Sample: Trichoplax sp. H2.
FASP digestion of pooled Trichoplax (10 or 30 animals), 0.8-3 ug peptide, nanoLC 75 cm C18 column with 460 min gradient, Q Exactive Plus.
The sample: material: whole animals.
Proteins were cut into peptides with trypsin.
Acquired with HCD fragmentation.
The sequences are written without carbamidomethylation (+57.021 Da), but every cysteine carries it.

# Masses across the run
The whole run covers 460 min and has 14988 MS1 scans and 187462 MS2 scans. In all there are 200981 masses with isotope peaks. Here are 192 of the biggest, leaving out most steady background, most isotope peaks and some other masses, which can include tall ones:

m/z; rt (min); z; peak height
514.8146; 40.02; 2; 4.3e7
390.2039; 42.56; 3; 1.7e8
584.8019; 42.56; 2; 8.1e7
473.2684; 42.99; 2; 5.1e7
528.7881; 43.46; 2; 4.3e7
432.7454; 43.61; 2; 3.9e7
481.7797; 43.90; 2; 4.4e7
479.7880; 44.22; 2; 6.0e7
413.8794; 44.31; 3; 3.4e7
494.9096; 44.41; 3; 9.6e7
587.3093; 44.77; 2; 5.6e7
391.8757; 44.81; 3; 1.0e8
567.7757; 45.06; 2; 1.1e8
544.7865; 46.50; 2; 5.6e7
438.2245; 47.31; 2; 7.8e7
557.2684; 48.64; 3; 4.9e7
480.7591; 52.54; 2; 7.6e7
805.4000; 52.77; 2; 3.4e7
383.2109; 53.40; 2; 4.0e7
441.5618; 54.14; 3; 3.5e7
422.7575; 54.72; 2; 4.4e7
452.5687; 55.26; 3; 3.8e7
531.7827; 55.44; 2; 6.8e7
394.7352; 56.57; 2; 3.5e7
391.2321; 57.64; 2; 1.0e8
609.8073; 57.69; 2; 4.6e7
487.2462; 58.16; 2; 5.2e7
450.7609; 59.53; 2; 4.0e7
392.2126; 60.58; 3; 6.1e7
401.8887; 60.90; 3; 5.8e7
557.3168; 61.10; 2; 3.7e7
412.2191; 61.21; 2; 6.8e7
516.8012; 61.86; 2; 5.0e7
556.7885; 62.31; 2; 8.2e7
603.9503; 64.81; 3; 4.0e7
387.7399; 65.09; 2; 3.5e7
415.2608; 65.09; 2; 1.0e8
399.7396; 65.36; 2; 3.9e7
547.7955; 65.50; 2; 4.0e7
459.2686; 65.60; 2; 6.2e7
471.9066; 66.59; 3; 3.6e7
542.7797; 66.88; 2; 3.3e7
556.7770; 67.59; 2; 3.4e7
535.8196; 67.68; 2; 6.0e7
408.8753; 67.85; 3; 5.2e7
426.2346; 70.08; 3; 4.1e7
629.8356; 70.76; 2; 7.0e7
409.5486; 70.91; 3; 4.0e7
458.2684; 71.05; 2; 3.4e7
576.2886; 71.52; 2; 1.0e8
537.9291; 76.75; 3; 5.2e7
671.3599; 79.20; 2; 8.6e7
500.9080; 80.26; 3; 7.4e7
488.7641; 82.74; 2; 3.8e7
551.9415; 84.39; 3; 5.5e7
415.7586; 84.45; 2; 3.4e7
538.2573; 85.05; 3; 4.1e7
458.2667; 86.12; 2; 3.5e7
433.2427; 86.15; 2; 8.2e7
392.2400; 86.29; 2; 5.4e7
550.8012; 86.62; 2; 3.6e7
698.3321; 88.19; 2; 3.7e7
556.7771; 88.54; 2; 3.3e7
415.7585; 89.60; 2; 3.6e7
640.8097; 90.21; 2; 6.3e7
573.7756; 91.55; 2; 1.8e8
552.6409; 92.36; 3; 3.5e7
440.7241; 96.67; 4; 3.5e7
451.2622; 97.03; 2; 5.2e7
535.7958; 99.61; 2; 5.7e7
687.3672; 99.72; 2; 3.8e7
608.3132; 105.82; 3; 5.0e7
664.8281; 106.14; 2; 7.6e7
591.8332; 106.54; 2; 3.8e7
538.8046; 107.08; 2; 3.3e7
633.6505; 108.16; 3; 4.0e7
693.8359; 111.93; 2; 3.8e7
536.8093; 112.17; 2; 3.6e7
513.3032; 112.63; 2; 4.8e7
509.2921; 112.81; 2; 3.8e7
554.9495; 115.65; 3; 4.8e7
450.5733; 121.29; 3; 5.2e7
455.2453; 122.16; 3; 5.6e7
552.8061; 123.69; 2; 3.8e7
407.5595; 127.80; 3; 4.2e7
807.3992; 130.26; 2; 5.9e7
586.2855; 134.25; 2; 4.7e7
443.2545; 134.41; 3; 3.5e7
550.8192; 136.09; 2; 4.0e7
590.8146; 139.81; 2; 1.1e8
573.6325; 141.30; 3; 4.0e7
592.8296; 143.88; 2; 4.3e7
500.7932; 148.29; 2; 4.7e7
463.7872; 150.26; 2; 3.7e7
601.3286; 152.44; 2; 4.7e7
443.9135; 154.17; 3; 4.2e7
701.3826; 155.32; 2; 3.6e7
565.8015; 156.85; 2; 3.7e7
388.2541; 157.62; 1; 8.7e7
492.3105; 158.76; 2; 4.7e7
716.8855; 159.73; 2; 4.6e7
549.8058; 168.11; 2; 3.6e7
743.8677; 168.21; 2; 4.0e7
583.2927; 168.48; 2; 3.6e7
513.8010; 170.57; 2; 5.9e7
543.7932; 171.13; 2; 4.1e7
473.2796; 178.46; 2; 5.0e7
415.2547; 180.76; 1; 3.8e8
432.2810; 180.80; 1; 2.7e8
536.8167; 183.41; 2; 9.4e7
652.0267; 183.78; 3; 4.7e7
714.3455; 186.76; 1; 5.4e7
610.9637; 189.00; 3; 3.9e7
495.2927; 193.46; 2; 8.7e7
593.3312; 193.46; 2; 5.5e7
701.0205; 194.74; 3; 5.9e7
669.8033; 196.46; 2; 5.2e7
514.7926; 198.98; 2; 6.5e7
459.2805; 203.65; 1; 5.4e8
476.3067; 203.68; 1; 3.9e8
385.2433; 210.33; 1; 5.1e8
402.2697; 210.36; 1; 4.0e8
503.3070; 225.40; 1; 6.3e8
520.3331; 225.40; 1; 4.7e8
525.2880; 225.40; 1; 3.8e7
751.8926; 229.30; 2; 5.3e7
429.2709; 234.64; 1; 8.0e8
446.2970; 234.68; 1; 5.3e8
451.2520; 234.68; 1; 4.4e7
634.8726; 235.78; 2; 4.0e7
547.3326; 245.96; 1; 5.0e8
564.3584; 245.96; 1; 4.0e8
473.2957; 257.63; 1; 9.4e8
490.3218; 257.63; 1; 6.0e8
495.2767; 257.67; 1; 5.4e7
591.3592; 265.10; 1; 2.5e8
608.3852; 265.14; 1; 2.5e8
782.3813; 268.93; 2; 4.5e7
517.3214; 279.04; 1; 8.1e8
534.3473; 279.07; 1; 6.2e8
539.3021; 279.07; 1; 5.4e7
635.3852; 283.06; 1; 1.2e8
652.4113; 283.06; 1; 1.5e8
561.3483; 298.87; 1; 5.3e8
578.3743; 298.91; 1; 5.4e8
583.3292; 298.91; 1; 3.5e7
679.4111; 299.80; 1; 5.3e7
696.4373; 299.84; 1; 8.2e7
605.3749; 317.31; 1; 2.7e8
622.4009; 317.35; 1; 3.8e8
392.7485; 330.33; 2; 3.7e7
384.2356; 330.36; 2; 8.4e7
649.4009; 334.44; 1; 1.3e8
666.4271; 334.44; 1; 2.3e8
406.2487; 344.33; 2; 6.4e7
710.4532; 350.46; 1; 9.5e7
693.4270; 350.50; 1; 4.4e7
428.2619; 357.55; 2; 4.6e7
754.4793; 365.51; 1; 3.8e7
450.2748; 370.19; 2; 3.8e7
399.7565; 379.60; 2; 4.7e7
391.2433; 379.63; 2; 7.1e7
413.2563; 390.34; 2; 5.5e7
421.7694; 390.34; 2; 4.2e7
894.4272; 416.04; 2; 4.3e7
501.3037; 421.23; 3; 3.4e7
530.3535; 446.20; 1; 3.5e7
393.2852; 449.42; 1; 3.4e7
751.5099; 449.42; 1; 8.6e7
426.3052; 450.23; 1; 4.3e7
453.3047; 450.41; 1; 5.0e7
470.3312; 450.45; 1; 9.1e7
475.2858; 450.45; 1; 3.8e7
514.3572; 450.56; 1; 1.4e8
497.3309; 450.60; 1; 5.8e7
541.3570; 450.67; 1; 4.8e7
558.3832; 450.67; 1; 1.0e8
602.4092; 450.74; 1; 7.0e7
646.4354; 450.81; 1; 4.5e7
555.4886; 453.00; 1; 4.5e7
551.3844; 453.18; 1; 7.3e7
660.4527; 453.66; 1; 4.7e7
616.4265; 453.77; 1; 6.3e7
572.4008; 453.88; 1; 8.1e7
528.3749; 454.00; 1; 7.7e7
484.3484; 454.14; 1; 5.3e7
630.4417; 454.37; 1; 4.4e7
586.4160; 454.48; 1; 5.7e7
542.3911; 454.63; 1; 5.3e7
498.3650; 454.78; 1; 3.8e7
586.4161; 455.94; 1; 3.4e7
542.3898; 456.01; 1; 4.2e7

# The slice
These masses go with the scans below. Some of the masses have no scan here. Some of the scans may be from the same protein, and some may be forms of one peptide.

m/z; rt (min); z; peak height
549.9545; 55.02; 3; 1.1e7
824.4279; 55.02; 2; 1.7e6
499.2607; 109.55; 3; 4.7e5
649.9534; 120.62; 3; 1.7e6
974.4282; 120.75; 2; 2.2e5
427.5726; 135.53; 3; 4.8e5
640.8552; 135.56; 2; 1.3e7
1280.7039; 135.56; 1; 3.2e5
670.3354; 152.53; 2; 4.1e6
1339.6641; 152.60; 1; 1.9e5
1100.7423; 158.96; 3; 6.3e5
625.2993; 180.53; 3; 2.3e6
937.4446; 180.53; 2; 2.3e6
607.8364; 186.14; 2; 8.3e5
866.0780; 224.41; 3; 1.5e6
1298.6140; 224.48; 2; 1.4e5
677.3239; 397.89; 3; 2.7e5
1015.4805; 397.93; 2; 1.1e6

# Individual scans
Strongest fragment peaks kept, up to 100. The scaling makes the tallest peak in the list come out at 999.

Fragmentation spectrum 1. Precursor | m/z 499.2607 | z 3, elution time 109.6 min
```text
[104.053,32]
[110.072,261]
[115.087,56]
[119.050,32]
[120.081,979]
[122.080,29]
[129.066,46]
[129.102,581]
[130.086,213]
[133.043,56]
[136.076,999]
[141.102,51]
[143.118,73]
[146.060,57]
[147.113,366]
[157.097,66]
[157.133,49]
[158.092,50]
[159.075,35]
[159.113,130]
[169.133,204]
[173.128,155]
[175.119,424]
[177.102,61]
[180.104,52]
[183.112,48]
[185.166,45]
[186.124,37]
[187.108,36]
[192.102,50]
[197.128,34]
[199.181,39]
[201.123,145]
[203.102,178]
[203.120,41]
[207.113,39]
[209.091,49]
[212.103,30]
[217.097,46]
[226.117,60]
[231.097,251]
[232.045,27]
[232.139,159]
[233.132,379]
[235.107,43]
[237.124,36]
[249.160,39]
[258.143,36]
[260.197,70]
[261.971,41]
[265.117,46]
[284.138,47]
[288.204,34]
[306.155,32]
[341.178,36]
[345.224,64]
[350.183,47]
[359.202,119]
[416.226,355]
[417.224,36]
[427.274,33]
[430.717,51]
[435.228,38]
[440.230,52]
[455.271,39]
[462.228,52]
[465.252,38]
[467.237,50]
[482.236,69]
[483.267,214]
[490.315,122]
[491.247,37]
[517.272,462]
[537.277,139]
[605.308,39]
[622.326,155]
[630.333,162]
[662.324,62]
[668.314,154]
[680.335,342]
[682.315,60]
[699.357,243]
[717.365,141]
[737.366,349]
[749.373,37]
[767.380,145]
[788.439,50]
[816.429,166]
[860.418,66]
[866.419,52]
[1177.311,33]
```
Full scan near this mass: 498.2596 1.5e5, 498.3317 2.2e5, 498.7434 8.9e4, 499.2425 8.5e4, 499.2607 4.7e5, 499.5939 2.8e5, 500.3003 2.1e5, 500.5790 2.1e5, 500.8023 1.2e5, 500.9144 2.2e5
Leading candidate: RAGPTFSVYTGPSR
Match confidence: near certain
Source protein: MAM domain-containing protein (TRIADDRAFT_64188, B3S5U0, Trichoplax adhaerens)
Peak labels:
F immonium 120.081
internal AG 129.066
Y immonium 136.076
y(1)-17 158.092
internal TG 159.075
internal SV-28 159.113
y(1) 175.119
y(3)(2+) 180.104
internal SV 187.108
internal FS-28 207.113
internal FS-18 217.097
internal AGP 226.117
b(5)-18(2+) 233.132
internal FS 235.107
internal YT-28 237.124
internal YT 265.117
b(7)-18(2+) 350.183
y(3) 359.202
y(4) 416.226
a(5) 455.271
b(5)-18 465.252
b(5) 483.267
y(5) 517.272
b(6) 630.333
y(6)-18 662.324
y(6) 680.335
b(7)-18 699.357
b(7) 717.365
a(8) 788.439
b(8) 816.429

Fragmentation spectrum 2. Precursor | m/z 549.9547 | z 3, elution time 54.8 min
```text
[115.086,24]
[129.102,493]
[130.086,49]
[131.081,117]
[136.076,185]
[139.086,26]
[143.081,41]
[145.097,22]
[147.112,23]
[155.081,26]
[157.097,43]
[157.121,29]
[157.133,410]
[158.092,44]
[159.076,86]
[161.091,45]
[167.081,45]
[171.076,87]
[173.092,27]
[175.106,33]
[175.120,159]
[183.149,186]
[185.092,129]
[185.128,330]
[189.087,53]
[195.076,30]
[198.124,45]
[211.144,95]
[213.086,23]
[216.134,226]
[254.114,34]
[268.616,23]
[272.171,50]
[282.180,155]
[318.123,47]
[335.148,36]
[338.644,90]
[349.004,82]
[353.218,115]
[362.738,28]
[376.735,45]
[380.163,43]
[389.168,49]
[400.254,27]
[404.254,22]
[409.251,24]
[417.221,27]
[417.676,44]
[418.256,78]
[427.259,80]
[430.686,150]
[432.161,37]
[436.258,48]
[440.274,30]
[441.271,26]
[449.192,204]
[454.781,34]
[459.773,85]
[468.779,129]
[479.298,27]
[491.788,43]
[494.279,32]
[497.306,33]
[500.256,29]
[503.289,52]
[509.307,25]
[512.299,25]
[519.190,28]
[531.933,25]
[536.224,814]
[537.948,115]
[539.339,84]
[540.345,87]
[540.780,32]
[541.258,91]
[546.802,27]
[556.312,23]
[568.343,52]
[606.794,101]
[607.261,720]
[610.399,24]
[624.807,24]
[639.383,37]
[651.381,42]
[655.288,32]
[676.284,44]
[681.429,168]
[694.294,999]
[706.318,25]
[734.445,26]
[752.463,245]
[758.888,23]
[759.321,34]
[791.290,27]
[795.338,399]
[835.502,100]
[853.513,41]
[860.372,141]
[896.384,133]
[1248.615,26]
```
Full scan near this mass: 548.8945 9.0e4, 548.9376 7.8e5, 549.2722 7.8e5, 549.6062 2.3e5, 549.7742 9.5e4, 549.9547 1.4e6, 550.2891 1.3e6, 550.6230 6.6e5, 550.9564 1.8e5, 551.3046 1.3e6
Leading candidate: LASKPIAATTSASNCR
Match confidence: near certain
Source protein: MAM domain-containing protein (TRIADDRAFT_64188, B3S5U0, Trichoplax adhaerens)
Peak labels:
internal AA-28 115.086
internal AS-28 131.081
internal AA 143.081
internal AT-28 145.097
internal AT-18 155.081
a(2) 157.133
y(1)-17 158.092
internal AS 159.076
internal TS-28 161.091
internal TS-18 171.076
internal AT 173.092
y(1) 175.120
internal PI-28 183.149
b(2) 185.128
internal TS 189.087
internal SK-18 198.124
internal PI 211.144
internal SK 216.134
y(4)(2+) 268.616
internal PIA 282.180
y(2)-17 318.123
y(2) 335.148
y(6)-18(2+) 338.644
internal PIAA 353.218
b(8)(2+) 376.735
y(7)-18(2+) 389.168
b(4) 400.254
b(9)-18(2+) 418.256
b(9)(2+) 427.259
y(3)-17 432.161
y(3) 449.192
b(10)-18(2+) 468.779
b(5)-18 479.298
b(5) 497.306
b(11)-18(2+) 512.299
y(4)-17 519.190
y(4) 536.224
y(5) 607.261
b(6) 610.399
y(12)(2+) 624.807
y(6)-18 676.284
b(7) 681.429
y(6) 694.294
b(8)-18 734.445
b(8) 752.463
y(15)-18(2+) 758.888
y(7) 795.338
b(9)-18 835.502
b(9) 853.513
y(8) 896.384
y(12) 1248.615

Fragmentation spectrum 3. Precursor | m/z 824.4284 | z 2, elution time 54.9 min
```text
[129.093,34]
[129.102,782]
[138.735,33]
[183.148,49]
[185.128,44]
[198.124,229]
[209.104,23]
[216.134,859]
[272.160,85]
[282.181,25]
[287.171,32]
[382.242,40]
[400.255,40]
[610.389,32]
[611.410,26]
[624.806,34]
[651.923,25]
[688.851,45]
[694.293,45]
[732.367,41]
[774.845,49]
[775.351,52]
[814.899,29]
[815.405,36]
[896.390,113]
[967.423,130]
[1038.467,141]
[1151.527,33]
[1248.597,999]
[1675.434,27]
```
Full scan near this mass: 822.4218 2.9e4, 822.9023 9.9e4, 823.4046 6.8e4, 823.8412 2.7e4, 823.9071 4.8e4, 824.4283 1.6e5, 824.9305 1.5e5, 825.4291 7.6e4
Same neutral mass as scan 2, in a different charge state and at about the same time. The peaks in common include scan 2's b(2), b(4), b(6), y(6), y(8), y(12) and y(12)(2+).
Leading candidate: LASKPIAATTSASNCR
Match confidence: near certain
Source protein: MAM domain-containing protein (TRIADDRAFT_64188, B3S5U0, Trichoplax adhaerens)
Peak labels:
b(2) 185.128
internal SK-18 198.124
internal SK 216.134
b(3) 272.160
internal PIA 282.181
internal ASK 287.171
b(4)-18 382.242
b(4) 400.255
b(6) 610.389
y(12)(2+) 624.806
y(13)(2+) 688.851
y(6) 694.293
y(14)(2+) 732.367
y(8) 896.390
y(9) 967.423
y(10) 1038.467
y(12) 1248.597

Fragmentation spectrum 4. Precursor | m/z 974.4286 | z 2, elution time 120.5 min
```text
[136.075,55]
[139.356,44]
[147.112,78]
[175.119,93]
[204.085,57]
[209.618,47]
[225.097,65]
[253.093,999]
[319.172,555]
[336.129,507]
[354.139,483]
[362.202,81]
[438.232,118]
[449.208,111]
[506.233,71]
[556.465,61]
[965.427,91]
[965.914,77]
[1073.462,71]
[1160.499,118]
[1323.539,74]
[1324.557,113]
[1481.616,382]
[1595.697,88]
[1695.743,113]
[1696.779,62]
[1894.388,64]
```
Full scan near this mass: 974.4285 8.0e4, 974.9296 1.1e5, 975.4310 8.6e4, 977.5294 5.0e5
Leading candidate: DHTLGTYSGNYAYADGSR
Match confidence: very likely
Source protein: MAM domain-containing protein (TRIADDRAFT_64188, B3S5U0, Trichoplax adhaerens)
Peak labels:
Y immonium 136.075
y(1) 175.119
a(2) 225.097
b(2) 253.093
y(3) 319.172
b(3)-18 336.129
b(3) 354.139
b(4)-18 449.208
b(5)-18 506.233
parent-18(2+) 965.427
parent-17(2+) 965.914
y(10) 1073.462
y(11) 1160.499
y(12) 1323.539
y(14) 1481.616
y(16) 1695.743

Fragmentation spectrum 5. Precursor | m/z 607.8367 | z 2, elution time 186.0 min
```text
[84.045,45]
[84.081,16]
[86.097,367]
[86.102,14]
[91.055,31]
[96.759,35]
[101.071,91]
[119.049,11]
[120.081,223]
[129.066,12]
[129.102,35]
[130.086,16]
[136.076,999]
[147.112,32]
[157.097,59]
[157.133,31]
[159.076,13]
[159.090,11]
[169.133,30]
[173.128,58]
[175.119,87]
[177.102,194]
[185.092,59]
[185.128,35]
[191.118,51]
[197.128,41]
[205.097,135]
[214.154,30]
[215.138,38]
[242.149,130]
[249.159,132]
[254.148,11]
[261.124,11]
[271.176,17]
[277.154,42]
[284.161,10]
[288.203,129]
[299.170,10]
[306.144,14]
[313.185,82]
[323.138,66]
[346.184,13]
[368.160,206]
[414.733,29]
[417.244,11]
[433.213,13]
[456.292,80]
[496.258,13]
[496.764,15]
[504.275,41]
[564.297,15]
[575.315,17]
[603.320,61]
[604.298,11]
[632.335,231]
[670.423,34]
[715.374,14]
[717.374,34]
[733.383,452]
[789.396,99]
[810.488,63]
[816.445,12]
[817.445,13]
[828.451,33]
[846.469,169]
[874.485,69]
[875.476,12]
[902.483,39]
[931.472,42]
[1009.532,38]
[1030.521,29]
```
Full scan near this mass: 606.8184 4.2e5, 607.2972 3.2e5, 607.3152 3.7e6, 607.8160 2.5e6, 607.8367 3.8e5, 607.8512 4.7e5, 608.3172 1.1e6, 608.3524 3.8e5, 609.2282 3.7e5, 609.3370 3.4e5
Leading candidate: IAQLWGLSGNR
Match confidence: near certain
Source protein: MAM domain-containing protein (TRIADDRAFT_64188, B3S5U0, Trichoplax adhaerens)
Peak labels:
Q-17 immonium 84.045
L/I immonium 86.097
Q immonium 101.071
a(2) 157.133
W immonium 159.090
y(1) 175.119
b(2) 185.128
b(3) 313.185
y(3) 346.184
y(4) 433.213
y(6) 603.320
y(7) 789.396
y(8) 902.483
Looks chimeric with: GFYLTGASELR, charge 2, m/z 607.32; its peaks: b(2) 205.097, y(2) 288.203, b(3) 368.160, y(3) 417.244, y(4) 504.275, y(5) 575.315, y(6) 632.335, y(7) 733.383, y(8) 846.469, y(9) 1009.532

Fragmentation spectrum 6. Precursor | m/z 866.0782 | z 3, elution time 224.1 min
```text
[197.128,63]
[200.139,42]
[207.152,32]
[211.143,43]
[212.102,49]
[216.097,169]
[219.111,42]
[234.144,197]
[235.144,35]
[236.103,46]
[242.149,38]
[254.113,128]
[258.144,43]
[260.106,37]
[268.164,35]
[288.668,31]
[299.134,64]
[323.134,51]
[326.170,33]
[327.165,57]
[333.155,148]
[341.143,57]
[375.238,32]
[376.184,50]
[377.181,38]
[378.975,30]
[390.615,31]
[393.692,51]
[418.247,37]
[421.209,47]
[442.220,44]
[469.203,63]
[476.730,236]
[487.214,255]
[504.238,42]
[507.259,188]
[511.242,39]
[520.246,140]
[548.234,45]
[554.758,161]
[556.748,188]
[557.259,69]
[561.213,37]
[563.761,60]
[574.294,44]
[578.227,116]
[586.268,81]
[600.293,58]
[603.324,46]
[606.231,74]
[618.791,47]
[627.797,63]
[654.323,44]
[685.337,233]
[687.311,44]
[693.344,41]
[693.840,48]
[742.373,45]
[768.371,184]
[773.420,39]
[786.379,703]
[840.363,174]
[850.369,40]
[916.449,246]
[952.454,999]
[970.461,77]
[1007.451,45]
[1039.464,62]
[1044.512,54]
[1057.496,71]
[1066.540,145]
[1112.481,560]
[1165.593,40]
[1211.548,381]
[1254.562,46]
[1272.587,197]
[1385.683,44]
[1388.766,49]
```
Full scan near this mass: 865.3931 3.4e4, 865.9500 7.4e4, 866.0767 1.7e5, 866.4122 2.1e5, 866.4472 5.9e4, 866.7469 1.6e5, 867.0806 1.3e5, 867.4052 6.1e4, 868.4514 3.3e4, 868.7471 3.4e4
Leading candidate: VPTQCVTPSSSQIVCPNSFCISK
Match confidence: very likely
Source protein: MAM domain-containing protein (TRIADDRAFT_64188, B3S5U0, Trichoplax adhaerens)
Peak labels:
b(2) 197.128
internal PN 212.102
internal SQ 216.097
y(2) 234.144
internal QI 242.149
internal CV 260.106
internal PNS 299.134
internal PTQ 327.165
y(8)(2+) 476.730
internal PSSSQ 487.214
y(4) 507.259
y(9)-17(2+) 548.234
y(9)(2+) 556.748
b(5) 586.268
internal PSSSQI 600.293
internal PNSFC 606.231
y(5) 654.323
b(6) 685.337
internal PTQCVT 687.311
b(7)-18 768.371
b(7) 786.379
y(8) 952.454
b(9) 970.461
b(10) 1057.496
y(9) 1112.481
y(10) 1211.548
b(12)-18 1254.562
b(12) 1272.587
b(13) 1385.683

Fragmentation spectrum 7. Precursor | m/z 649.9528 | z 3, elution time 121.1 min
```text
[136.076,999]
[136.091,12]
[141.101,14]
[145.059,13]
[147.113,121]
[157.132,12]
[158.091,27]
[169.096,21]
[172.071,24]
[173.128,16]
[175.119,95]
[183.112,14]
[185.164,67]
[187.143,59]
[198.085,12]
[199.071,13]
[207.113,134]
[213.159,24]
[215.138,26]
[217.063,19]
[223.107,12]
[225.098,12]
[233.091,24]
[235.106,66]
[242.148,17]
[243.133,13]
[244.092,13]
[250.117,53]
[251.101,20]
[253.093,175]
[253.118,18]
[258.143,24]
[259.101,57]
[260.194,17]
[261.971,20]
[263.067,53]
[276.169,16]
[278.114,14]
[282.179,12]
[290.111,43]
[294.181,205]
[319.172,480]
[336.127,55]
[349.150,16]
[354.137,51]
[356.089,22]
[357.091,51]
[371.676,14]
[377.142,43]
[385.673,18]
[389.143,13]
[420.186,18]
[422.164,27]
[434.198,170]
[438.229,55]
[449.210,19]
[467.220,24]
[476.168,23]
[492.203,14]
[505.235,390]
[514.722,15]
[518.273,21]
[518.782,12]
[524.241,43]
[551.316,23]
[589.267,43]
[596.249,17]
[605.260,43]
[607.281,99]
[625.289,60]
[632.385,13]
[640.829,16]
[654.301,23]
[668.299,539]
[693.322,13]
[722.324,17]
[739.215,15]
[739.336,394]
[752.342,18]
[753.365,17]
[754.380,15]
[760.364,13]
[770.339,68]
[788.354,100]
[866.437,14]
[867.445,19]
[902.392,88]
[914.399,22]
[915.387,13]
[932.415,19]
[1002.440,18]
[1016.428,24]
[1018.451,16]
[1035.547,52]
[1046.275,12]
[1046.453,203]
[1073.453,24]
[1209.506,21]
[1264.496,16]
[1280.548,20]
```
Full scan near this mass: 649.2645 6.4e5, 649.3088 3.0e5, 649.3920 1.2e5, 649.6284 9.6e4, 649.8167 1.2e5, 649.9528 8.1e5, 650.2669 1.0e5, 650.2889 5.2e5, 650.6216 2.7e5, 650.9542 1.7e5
The same neutral mass as scan 4, at another charge. The peaks in common include that scan's b(2), b(3), y(1), y(3) and y(10).
Leading candidate: DHTLGTYSGNYAYADGSR
Match confidence: near certain
Source protein: MAM domain-containing protein (TRIADDRAFT_64188, B3S5U0, Trichoplax adhaerens)
Peak labels:
Y immonium 136.076
internal SG 145.059
y(1)-17 158.091
internal GN 172.071
y(1) 175.119
internal TL-28 187.143
internal YA-28 207.113
internal TL 215.138
internal YS-28 223.107
a(2) 225.098
internal YS-18 233.091
internal YA 235.106
internal ADG 244.092
internal NY-28 250.117
internal YS 251.101
b(2) 253.093
y(5)(2+) 253.118
internal SGN 259.101
internal NY 278.114
y(3) 319.172
b(3)-18 336.127
internal NYA 349.150
b(3) 354.137
b(7)-18(2+) 385.673
internal YSGN 422.164
y(4) 434.198
b(4)-18 449.210
b(4) 467.220
y(5) 505.235
b(10)-18(2+) 514.722
b(5) 524.241
b(11)-18(2+) 596.249
b(11)(2+) 605.260
b(6)-18 607.281
b(6) 625.289
y(6) 668.299
b(13)(2+) 722.324
y(7) 739.336
a(7) 760.364
b(7)-18 770.339
b(7) 788.354
y(8) 902.392
b(9)-18 914.399
b(9) 932.415
y(9) 1016.428
a(10) 1018.451
b(10) 1046.453
y(10) 1073.453
b(11) 1209.506
b(12) 1280.548

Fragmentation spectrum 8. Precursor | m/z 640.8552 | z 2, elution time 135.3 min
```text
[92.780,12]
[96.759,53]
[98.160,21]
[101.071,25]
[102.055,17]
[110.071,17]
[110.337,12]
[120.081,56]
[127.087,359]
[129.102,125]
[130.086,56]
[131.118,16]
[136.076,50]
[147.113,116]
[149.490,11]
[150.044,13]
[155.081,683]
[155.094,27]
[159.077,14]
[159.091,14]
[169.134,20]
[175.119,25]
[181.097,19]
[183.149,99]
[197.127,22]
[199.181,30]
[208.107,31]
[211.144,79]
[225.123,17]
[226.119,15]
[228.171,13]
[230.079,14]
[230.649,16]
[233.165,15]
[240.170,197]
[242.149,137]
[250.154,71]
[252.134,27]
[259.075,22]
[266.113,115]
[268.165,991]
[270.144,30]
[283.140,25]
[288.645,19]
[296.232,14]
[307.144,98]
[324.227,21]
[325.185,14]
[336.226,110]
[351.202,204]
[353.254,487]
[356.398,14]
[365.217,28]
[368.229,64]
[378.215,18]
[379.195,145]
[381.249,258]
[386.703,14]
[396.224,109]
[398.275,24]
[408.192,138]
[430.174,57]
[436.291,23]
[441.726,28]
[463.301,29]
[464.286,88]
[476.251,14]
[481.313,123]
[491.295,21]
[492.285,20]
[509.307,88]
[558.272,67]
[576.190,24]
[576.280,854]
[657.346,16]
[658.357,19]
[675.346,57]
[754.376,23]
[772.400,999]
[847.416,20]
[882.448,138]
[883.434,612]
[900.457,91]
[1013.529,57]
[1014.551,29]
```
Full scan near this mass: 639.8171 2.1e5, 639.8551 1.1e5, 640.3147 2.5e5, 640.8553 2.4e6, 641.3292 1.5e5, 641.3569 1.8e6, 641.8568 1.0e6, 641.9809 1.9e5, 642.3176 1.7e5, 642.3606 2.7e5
Leading candidate: GPLIQPVPATCK
Match confidence: near certain
Source protein: MAM domain-containing protein (TRIADDRAFT_64188, B3S5U0, Trichoplax adhaerens)
Peak labels:
Q immonium 101.071
a(2) 127.087
y(1)-18 129.102
y(1)-17 130.086
y(1) 147.113
b(2) 155.081
internal PV-28 169.134
internal PL-28 183.149
internal PV 197.127
internal PL 211.144
internal QP 226.119
a(3) 240.170
internal IQ 242.149
b(3)-18 250.154
internal PAT-18 252.134
b(3) 268.165
internal PAT 270.144
y(2) 307.144
internal PLI 324.227
internal QPV 325.185
a(4) 353.254
internal PVPA 365.217
b(4) 381.249
y(7)(2+) 386.703
y(3) 408.192
internal PATC 430.174
y(8)-18(2+) 441.726
a(5) 481.313
b(5)-18 491.295
b(5)-17 492.285
b(5) 509.307
y(5)-18 558.272
y(5) 576.280
y(6) 675.346
y(7) 772.400
y(8)-18 882.448
y(8)-17 883.434
y(8) 900.457

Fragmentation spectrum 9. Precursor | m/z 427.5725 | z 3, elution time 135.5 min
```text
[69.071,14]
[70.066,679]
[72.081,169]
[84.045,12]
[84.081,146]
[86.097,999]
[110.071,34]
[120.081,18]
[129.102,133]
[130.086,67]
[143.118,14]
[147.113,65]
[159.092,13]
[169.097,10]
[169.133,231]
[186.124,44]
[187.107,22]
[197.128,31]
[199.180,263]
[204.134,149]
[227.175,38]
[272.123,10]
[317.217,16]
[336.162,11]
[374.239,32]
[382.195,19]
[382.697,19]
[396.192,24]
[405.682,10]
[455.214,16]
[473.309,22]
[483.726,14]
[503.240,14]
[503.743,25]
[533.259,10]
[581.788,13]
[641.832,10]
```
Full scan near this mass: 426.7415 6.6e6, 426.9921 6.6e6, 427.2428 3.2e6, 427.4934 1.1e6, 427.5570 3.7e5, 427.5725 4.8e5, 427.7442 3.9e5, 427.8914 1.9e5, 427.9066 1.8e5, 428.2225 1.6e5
Leading candidate: GPLIQPVPATCK
Match confidence: toss-up
Source protein: MAM domain-containing protein (TRIADDRAFT_64188, B3S5U0, Trichoplax adhaerens), if the peptide is right
Peak labels:
P immonium 70.066
V immonium 72.081
Q-17 immonium 84.045
K-17 immonium 84.081
L/I immonium 86.097
y(1)-18 129.102
y(1)-17 130.086
y(1) 147.113
internal PA 169.097
internal PV-28 169.133
internal PV 197.128
internal LI-28 199.180
internal LI 227.175

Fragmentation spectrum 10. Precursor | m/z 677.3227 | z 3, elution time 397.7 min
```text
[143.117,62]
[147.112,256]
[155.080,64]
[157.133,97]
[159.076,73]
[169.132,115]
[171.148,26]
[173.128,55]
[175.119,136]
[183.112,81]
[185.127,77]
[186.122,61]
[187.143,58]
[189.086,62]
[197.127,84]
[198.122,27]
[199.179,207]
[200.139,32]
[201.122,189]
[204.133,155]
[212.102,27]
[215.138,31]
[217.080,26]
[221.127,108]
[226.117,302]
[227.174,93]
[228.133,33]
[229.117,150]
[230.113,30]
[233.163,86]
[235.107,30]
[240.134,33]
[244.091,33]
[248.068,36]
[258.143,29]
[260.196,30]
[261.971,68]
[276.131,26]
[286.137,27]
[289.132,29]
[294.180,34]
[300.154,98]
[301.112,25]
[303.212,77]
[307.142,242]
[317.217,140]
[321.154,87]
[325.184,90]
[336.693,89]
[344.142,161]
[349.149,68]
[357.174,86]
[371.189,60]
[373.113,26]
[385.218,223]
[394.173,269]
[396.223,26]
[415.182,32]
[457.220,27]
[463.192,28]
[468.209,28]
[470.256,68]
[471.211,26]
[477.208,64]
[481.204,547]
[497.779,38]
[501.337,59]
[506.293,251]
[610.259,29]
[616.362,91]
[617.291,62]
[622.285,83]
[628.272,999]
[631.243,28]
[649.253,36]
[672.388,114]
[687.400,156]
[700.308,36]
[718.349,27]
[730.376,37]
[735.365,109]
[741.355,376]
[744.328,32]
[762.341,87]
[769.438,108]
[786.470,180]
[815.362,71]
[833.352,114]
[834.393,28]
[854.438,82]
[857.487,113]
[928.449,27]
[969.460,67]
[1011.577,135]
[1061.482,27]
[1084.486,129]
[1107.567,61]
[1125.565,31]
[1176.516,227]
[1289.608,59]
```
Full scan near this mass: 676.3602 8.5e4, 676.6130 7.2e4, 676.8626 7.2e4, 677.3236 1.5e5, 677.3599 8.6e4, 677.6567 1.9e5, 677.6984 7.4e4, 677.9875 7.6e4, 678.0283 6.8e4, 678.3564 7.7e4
Leading candidate: GSGFQGDIALDDLLFSSCK
Match confidence: near certain
Source protein: MAM domain-containing protein (TRIADDRAFT_64188, B3S5U0, Trichoplax adhaerens)
Peak labels:
y(1) 147.112
internal GDI 286.137
y(2)-18 289.132
internal DIA 300.154
internal QGD 301.112
y(2) 307.142
a(4) 321.154
internal LDD 344.142
b(4) 349.149
internal GDIA 357.174
y(3) 394.173
internal ALDD 415.182
y(4)-18 463.192
b(5) 477.208
y(4) 481.204
y(5)-18 610.259
y(5) 628.272
b(7)-18 631.243
b(7) 649.253
y(6) 741.355
b(8)-18 744.328
b(8) 762.341
b(9)-18 815.362
y(7) 854.438
b(10)-18 928.449
y(8) 969.460
b(11) 1061.482
y(9) 1084.486
b(12) 1176.516

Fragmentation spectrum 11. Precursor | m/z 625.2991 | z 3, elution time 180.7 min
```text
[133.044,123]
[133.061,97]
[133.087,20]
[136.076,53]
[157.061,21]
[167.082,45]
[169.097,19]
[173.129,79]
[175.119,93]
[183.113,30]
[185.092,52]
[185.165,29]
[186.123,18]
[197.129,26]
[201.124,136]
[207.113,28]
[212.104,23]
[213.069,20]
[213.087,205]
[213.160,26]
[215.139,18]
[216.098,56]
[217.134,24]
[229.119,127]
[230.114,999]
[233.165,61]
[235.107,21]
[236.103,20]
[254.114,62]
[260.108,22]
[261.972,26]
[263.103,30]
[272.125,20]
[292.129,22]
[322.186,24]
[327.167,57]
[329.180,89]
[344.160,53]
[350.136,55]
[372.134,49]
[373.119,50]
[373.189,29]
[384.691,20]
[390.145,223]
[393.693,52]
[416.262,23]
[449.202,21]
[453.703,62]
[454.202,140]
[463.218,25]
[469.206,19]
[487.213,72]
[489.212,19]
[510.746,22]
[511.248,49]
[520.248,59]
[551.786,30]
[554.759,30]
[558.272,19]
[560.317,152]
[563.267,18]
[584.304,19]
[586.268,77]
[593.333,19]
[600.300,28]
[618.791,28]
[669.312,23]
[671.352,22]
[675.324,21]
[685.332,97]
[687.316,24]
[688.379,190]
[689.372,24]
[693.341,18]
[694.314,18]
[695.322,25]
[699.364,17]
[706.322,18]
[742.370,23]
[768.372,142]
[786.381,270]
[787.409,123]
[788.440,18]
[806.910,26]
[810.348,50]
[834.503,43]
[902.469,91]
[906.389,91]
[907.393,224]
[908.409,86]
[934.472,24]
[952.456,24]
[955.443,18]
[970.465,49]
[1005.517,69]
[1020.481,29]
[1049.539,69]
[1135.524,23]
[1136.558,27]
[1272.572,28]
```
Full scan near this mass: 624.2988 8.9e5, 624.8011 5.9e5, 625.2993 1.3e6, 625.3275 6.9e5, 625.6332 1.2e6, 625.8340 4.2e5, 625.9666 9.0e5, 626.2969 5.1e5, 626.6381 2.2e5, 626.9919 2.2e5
Relative to scan 6, this peptide measures about 722.34 Da lighter. Recurring here: scan 6's b(2), b(5), b(6), b(7) and b(9). Shifted by that mass: that scan's y(8) to 230.114 (y(2) here), y(9) to 390.145 (y(3) here), y(10) to 489.212 (y(4) here).
Leading candidate: VPTQCVTPSSSQIVCPN
Match confidence: near certain
Source protein: MAM domain-containing protein (TRIADDRAFT_64188, B3S5U0, Trichoplax adhaerens)
Peak labels:
C(cam) immonium 133.044
y(1) 133.061
b(2) 197.129
y(2)-18 212.104
y(2)-17 213.087
y(2) 230.114
internal PSS-18 254.114
internal PSS 272.125
internal PTQ 327.167
internal SQI 329.180
y(3)-18 372.134
y(3)-17 373.119
internal IVC 373.189
y(3) 390.145
internal PSSSQ 487.213
y(4) 489.212
a(5) 558.272
b(5) 586.268
internal PSSSQI 600.300
b(6) 685.332
internal PTQCVT 687.316
b(7)-18 768.372
b(7) 786.381
b(9)-18 952.456
b(9) 970.465

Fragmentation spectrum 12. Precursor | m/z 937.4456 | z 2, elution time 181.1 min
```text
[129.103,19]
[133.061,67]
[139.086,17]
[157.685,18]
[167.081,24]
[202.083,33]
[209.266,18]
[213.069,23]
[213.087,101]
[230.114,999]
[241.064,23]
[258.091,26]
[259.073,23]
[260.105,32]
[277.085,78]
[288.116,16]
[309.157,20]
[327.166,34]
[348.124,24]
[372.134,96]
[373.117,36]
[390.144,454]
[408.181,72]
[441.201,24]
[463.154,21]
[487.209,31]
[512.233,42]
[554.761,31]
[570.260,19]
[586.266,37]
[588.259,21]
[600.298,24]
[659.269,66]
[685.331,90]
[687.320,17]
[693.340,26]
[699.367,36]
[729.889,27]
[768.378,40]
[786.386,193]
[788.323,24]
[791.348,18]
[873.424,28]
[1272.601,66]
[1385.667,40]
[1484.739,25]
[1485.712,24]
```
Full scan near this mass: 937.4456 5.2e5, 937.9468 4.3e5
Same neutral mass as scan 11, in a different charge state and at about the same time. Shared peaks include that scan's b(5), b(6), b(7), y(1), y(2) and y(3).
Leading candidate: VPTQCVTPSSSQIVCPN
Match confidence: near certain
Source protein: MAM domain-containing protein (TRIADDRAFT_64188, B3S5U0, Trichoplax adhaerens)
Peak labels:
y(1) 133.061
y(2)-17 213.087
y(2) 230.114
internal CP 258.091
internal CV 260.105
internal PTQ-18 309.157
internal PTQ 327.166
y(3)-18 372.134
y(3)-17 373.117
y(3) 390.144
b(5) 586.266
internal PSSSQI 600.298
b(6) 685.331
b(7)-18 768.378
b(7) 786.386
b(12) 1272.601
b(13) 1385.667
b(14) 1484.739

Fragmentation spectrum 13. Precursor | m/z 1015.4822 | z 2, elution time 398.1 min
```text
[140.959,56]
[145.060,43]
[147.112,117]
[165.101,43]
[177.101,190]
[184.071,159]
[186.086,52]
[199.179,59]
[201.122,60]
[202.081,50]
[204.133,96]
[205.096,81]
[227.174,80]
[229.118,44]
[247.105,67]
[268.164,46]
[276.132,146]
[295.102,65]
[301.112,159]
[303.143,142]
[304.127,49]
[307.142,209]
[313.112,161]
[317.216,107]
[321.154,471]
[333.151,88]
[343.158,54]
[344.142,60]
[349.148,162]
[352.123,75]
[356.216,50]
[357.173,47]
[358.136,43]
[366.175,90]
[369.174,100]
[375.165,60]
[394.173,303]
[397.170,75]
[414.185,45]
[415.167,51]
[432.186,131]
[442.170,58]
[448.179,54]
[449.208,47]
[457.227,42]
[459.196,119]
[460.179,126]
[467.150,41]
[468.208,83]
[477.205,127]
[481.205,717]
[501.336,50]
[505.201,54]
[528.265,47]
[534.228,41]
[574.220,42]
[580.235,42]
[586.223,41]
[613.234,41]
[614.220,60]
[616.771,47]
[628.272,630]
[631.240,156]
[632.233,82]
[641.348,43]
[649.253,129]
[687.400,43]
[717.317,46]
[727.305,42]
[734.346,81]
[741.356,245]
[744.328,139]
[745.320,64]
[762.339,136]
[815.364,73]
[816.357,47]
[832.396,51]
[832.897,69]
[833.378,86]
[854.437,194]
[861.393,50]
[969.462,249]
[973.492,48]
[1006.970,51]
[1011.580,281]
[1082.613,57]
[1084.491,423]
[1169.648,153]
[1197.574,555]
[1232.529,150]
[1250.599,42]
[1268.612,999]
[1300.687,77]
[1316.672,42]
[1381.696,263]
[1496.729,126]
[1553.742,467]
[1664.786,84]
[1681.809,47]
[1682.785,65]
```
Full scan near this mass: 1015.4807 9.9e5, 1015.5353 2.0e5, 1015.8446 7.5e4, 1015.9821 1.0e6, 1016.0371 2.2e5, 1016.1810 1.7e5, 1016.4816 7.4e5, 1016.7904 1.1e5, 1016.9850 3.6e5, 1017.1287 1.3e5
The same neutral mass as scan 10, in a different charge state and at about the same time. Shared peaks include scan 10's y(2), y(3), y(4), y(5), y(6), y(7), y(8) and y(9).
Leading candidate: GSGFQGDIALDDLLFSSCK
Match confidence: near certain
Source protein: MAM domain-containing protein (TRIADDRAFT_64188, B3S5U0, Trichoplax adhaerens)
Peak labels:
b(2) 145.060
y(1) 147.112
internal GF-28 177.101
b(3)-18 184.071
internal QG 186.086
internal DI-28 201.122
b(3) 202.081
internal GF 205.096
internal DI 229.118
internal FQ 276.132
internal QGD 301.112
y(2) 307.142
a(4) 321.154
internal GFQ 333.151
internal LDD 344.142
b(4) 349.148
internal GDIA 357.173
y(3) 394.173
internal FQGD 448.179
a(5) 449.208
internal LDDL 457.227
b(5)-18 459.196
b(5)-17 460.179
b(5) 477.205
y(4) 481.205
b(6) 534.228
y(5) 628.272
b(7)-18 631.240
b(7)-17 632.233
b(7) 649.253
a(8) 734.346
y(6) 741.356
b(8)-18 744.328
b(8) 762.339
b(9)-18 815.364
y(15)-18(2+) 832.396
y(15)-17(2+) 832.897
b(9) 833.378
y(7) 854.437
y(8) 969.462
parent-17(2+) 1006.970
y(9) 1084.491
y(10) 1197.574
y(11)-18 1250.599
y(11) 1268.612
y(12) 1381.696
y(13) 1496.729
y(14) 1553.742
y(15)-17 1664.786
y(15) 1681.809
Looks chimeric with: LLEMNLM[+15.9949]SAPQVADAILGK, charge 2, m/z 1015.54; its peaks: y(2) 204.133, b(2) 227.174, y(3) 317.216, b(3) 356.216, y(5) 501.336, y(7) 687.400, y(10) 1011.580, y(11) 1082.613, y(12) 1169.648, y(13) 1316.672

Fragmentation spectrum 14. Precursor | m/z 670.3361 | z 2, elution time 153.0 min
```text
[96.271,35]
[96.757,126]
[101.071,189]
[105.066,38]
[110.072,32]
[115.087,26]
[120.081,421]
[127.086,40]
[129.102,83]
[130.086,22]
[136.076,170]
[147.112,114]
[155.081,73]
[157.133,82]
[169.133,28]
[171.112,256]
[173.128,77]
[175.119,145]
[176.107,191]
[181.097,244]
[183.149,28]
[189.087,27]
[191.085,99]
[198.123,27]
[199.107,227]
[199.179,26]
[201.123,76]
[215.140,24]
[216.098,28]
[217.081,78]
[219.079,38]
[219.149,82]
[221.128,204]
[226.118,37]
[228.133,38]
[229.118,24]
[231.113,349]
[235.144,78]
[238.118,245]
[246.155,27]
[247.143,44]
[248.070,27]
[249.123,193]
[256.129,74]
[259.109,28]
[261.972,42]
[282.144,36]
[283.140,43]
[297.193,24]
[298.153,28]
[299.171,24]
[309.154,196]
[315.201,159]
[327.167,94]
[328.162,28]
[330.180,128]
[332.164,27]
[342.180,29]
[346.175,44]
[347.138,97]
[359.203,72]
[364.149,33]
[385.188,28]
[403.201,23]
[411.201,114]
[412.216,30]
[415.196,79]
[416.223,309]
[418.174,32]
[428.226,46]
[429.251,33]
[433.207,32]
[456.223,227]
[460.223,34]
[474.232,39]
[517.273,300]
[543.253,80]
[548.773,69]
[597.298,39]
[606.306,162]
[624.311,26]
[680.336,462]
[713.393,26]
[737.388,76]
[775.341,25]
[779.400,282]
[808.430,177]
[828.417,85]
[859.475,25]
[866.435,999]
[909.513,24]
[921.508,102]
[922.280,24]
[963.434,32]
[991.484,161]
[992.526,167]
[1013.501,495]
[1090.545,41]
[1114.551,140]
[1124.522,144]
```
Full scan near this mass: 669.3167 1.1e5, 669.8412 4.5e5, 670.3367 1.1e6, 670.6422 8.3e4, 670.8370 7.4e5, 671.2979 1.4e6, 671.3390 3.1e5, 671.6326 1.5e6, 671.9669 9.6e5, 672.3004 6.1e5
Compared with scan 1, this peptide measures about 156.10 Da lighter. Recurring here: that scan's y(1), y(3), y(4), y(5) and y(6). Moved by the same mass: that scan's b(5) to 327.167 (b(4) here), b(6) to 474.232 (b(5) here).
Leading candidate: AGPTFSVYTGPSR
Match confidence: near certain
Source protein: MAM domain-containing protein (TRIADDRAFT_64188, B3S5U0, Trichoplax adhaerens)
Peak labels:
a(2) 101.071
F immonium 120.081
internal GP-28 127.086
Y immonium 136.076
internal GP 155.081
internal PT-28 171.112
y(1) 175.119
internal PT-18 181.097
a(3) 198.123
internal PT 199.107
internal TF-28 221.128
b(3) 226.118
internal TF-18 231.113
internal GPT-18 238.118
internal TF 249.123
internal GPT 256.129
a(4) 299.171
b(4)-18 309.154
b(4) 327.167
internal PTF-18 328.162
y(3)-17 342.180
internal PTF 346.175
y(3) 359.203
y(4) 416.223
internal PTFS 433.207
b(5)-18 456.223
b(5) 474.232
y(5) 517.273
b(6)-18 543.253
y(10)-18(2+) 548.773
y(11)-18(2+) 597.298
y(11)(2+) 606.306
y(6) 680.336
y(7) 779.400
y(8) 866.435
y(9) 1013.501
y(10) 1114.551

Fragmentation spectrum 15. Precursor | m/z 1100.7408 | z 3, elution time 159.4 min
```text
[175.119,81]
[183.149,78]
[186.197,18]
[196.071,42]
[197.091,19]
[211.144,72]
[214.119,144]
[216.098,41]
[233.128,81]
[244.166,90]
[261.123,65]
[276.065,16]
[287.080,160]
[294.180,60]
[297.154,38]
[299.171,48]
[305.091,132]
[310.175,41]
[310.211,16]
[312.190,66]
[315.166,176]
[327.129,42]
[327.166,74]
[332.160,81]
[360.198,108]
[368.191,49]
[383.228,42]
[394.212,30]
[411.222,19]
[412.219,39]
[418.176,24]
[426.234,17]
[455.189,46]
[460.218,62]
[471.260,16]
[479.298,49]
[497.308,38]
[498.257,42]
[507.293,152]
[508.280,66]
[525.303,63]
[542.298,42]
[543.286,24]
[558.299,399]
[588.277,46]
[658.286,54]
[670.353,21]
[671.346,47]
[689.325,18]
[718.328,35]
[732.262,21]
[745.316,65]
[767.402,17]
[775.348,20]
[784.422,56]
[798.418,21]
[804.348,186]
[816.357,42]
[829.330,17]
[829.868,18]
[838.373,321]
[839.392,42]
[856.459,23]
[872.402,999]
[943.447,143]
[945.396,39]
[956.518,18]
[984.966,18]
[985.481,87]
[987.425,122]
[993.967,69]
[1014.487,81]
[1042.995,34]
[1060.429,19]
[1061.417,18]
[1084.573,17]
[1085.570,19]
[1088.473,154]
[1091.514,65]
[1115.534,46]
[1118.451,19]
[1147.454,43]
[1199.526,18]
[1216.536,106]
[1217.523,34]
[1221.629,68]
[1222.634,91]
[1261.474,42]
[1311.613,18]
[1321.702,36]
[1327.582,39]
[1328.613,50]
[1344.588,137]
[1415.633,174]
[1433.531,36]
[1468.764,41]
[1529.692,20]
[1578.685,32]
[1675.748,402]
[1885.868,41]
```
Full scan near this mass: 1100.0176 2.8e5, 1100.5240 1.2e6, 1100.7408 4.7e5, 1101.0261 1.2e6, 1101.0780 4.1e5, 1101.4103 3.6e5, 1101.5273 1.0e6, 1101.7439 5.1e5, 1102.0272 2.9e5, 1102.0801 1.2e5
Leading candidate: GSCIPNDQVCDMTNDCGDNSDEASCSTYK
Match confidence: very likely
Source protein: MAM domain-containing protein (TRIADDRAFT_64188, B3S5U0, Trichoplax adhaerens)
Peak labels:
b(3)-18 287.080
b(3) 305.091
y(2) 310.175
y(3) 411.222
b(4) 418.176
y(4) 498.257
y(5) 658.286
y(6) 745.316
y(7) 816.357
y(8) 945.396
y(9) 1060.429
y(10) 1147.454
Looks chimeric with: VNTPLPYAQQTDPGCPTGQR, charge 2, m/z 1100.53; its peaks: y(1) 175.119, b(2) 214.119, b(3) 315.166, y(3) 360.198, b(4) 412.219, b(5) 525.303, y(5) 558.299, y(6) 718.328, y(7) 775.348, b(8) 856.459, y(8) 872.402, y(9) 987.425, y(10) 1088.473, y(11) 1216.536, y(12) 1344.588, y(13) 1415.633, y(14) 1578.685, y(15) 1675.748

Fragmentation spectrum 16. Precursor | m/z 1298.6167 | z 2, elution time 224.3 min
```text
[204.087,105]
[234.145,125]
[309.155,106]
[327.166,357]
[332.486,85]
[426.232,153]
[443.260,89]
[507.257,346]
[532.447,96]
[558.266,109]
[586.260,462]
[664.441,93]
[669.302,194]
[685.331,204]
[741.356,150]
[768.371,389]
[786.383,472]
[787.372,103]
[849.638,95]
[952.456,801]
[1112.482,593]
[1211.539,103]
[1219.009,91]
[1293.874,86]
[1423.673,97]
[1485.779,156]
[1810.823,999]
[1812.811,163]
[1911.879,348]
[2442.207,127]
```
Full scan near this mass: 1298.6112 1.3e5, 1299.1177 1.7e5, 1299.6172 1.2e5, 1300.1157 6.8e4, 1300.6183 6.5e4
The same neutral mass as scan 6, at another charge and at about the same time. Recurring here: that scan's b(5), b(6), b(7), y(2), y(4), y(8), y(9) and y(10).
Leading candidate: VPTQCVTPSSSQIVCPNSFCISK
Match confidence: very likely
Source protein: MAM domain-containing protein (TRIADDRAFT_64188, B3S5U0, Trichoplax adhaerens)
Peak labels:
y(2) 234.145
internal PTQ-18 309.155
internal PTQ 327.166
b(4) 426.232
y(4) 507.257
a(5) 558.266
b(5) 586.260
b(6) 685.331
y(6) 741.356
b(7)-18 768.371
b(7) 786.383
y(8) 952.456
y(9) 1112.482
y(10) 1211.539
y(16) 1810.823
y(17) 1911.879

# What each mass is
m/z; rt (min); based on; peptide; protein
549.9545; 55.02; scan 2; LASKPIAATTSASNCR; MAM domain-containing protein (B3S5U0)
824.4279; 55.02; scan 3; LASKPIAATTSASNCR; MAM domain-containing protein (B3S5U0)
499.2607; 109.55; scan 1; RAGPTFSVYTGPSR; MAM domain-containing protein (B3S5U0)
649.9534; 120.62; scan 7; DHTLGTYSGNYAYADGSR; MAM domain-containing protein (B3S5U0)
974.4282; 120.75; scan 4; DHTLGTYSGNYAYADGSR; MAM domain-containing protein (B3S5U0)
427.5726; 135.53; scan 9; GPLIQPVPATCK (uncertain); MAM domain-containing protein (B3S5U0), if the peptide is right
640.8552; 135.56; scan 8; GPLIQPVPATCK; MAM domain-containing protein (B3S5U0)
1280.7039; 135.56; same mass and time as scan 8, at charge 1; GPLIQPVPATCK; MAM domain-containing protein (B3S5U0)
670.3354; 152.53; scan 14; AGPTFSVYTGPSR; MAM domain-containing protein (B3S5U0)
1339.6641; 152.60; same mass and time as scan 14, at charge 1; AGPTFSVYTGPSR; MAM domain-containing protein (B3S5U0)
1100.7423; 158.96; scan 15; GSCIPNDQVCDMTNDCGDNSDEASCSTYK; MAM domain-containing protein (B3S5U0)
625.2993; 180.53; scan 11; VPTQCVTPSSSQIVCPN; MAM domain-containing protein (B3S5U0)
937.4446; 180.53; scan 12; VPTQCVTPSSSQIVCPN; MAM domain-containing protein (B3S5U0)
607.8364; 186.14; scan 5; IAQLWGLSGNR; MAM domain-containing protein (B3S5U0)
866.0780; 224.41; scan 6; VPTQCVTPSSSQIVCPNSFCISK; MAM domain-containing protein (B3S5U0)
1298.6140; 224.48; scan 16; VPTQCVTPSSSQIVCPNSFCISK; MAM domain-containing protein (B3S5U0)
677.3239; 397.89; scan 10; GSGFQGDIALDDLLFSSCK; MAM domain-containing protein (B3S5U0)
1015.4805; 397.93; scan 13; GSGFQGDIALDDLLFSSCK; MAM domain-containing protein (B3S5U0)

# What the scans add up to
- Scans 1, 2, 3, 4, 5, 6, 7, 8, 10, 11, 12, 13, 14, 15 and 16: 10 peptides of MAM domain-containing protein (TRIADDRAFT_64188, B3S5U0, Trichoplax adhaerens). These scans cover residues 2371-2382, 2409-2419, 2446-2487, 2549-2566, 2575-2590, 2929-2957 and 2983-2996 of its 4197 residues. Scan 9 may belong here too.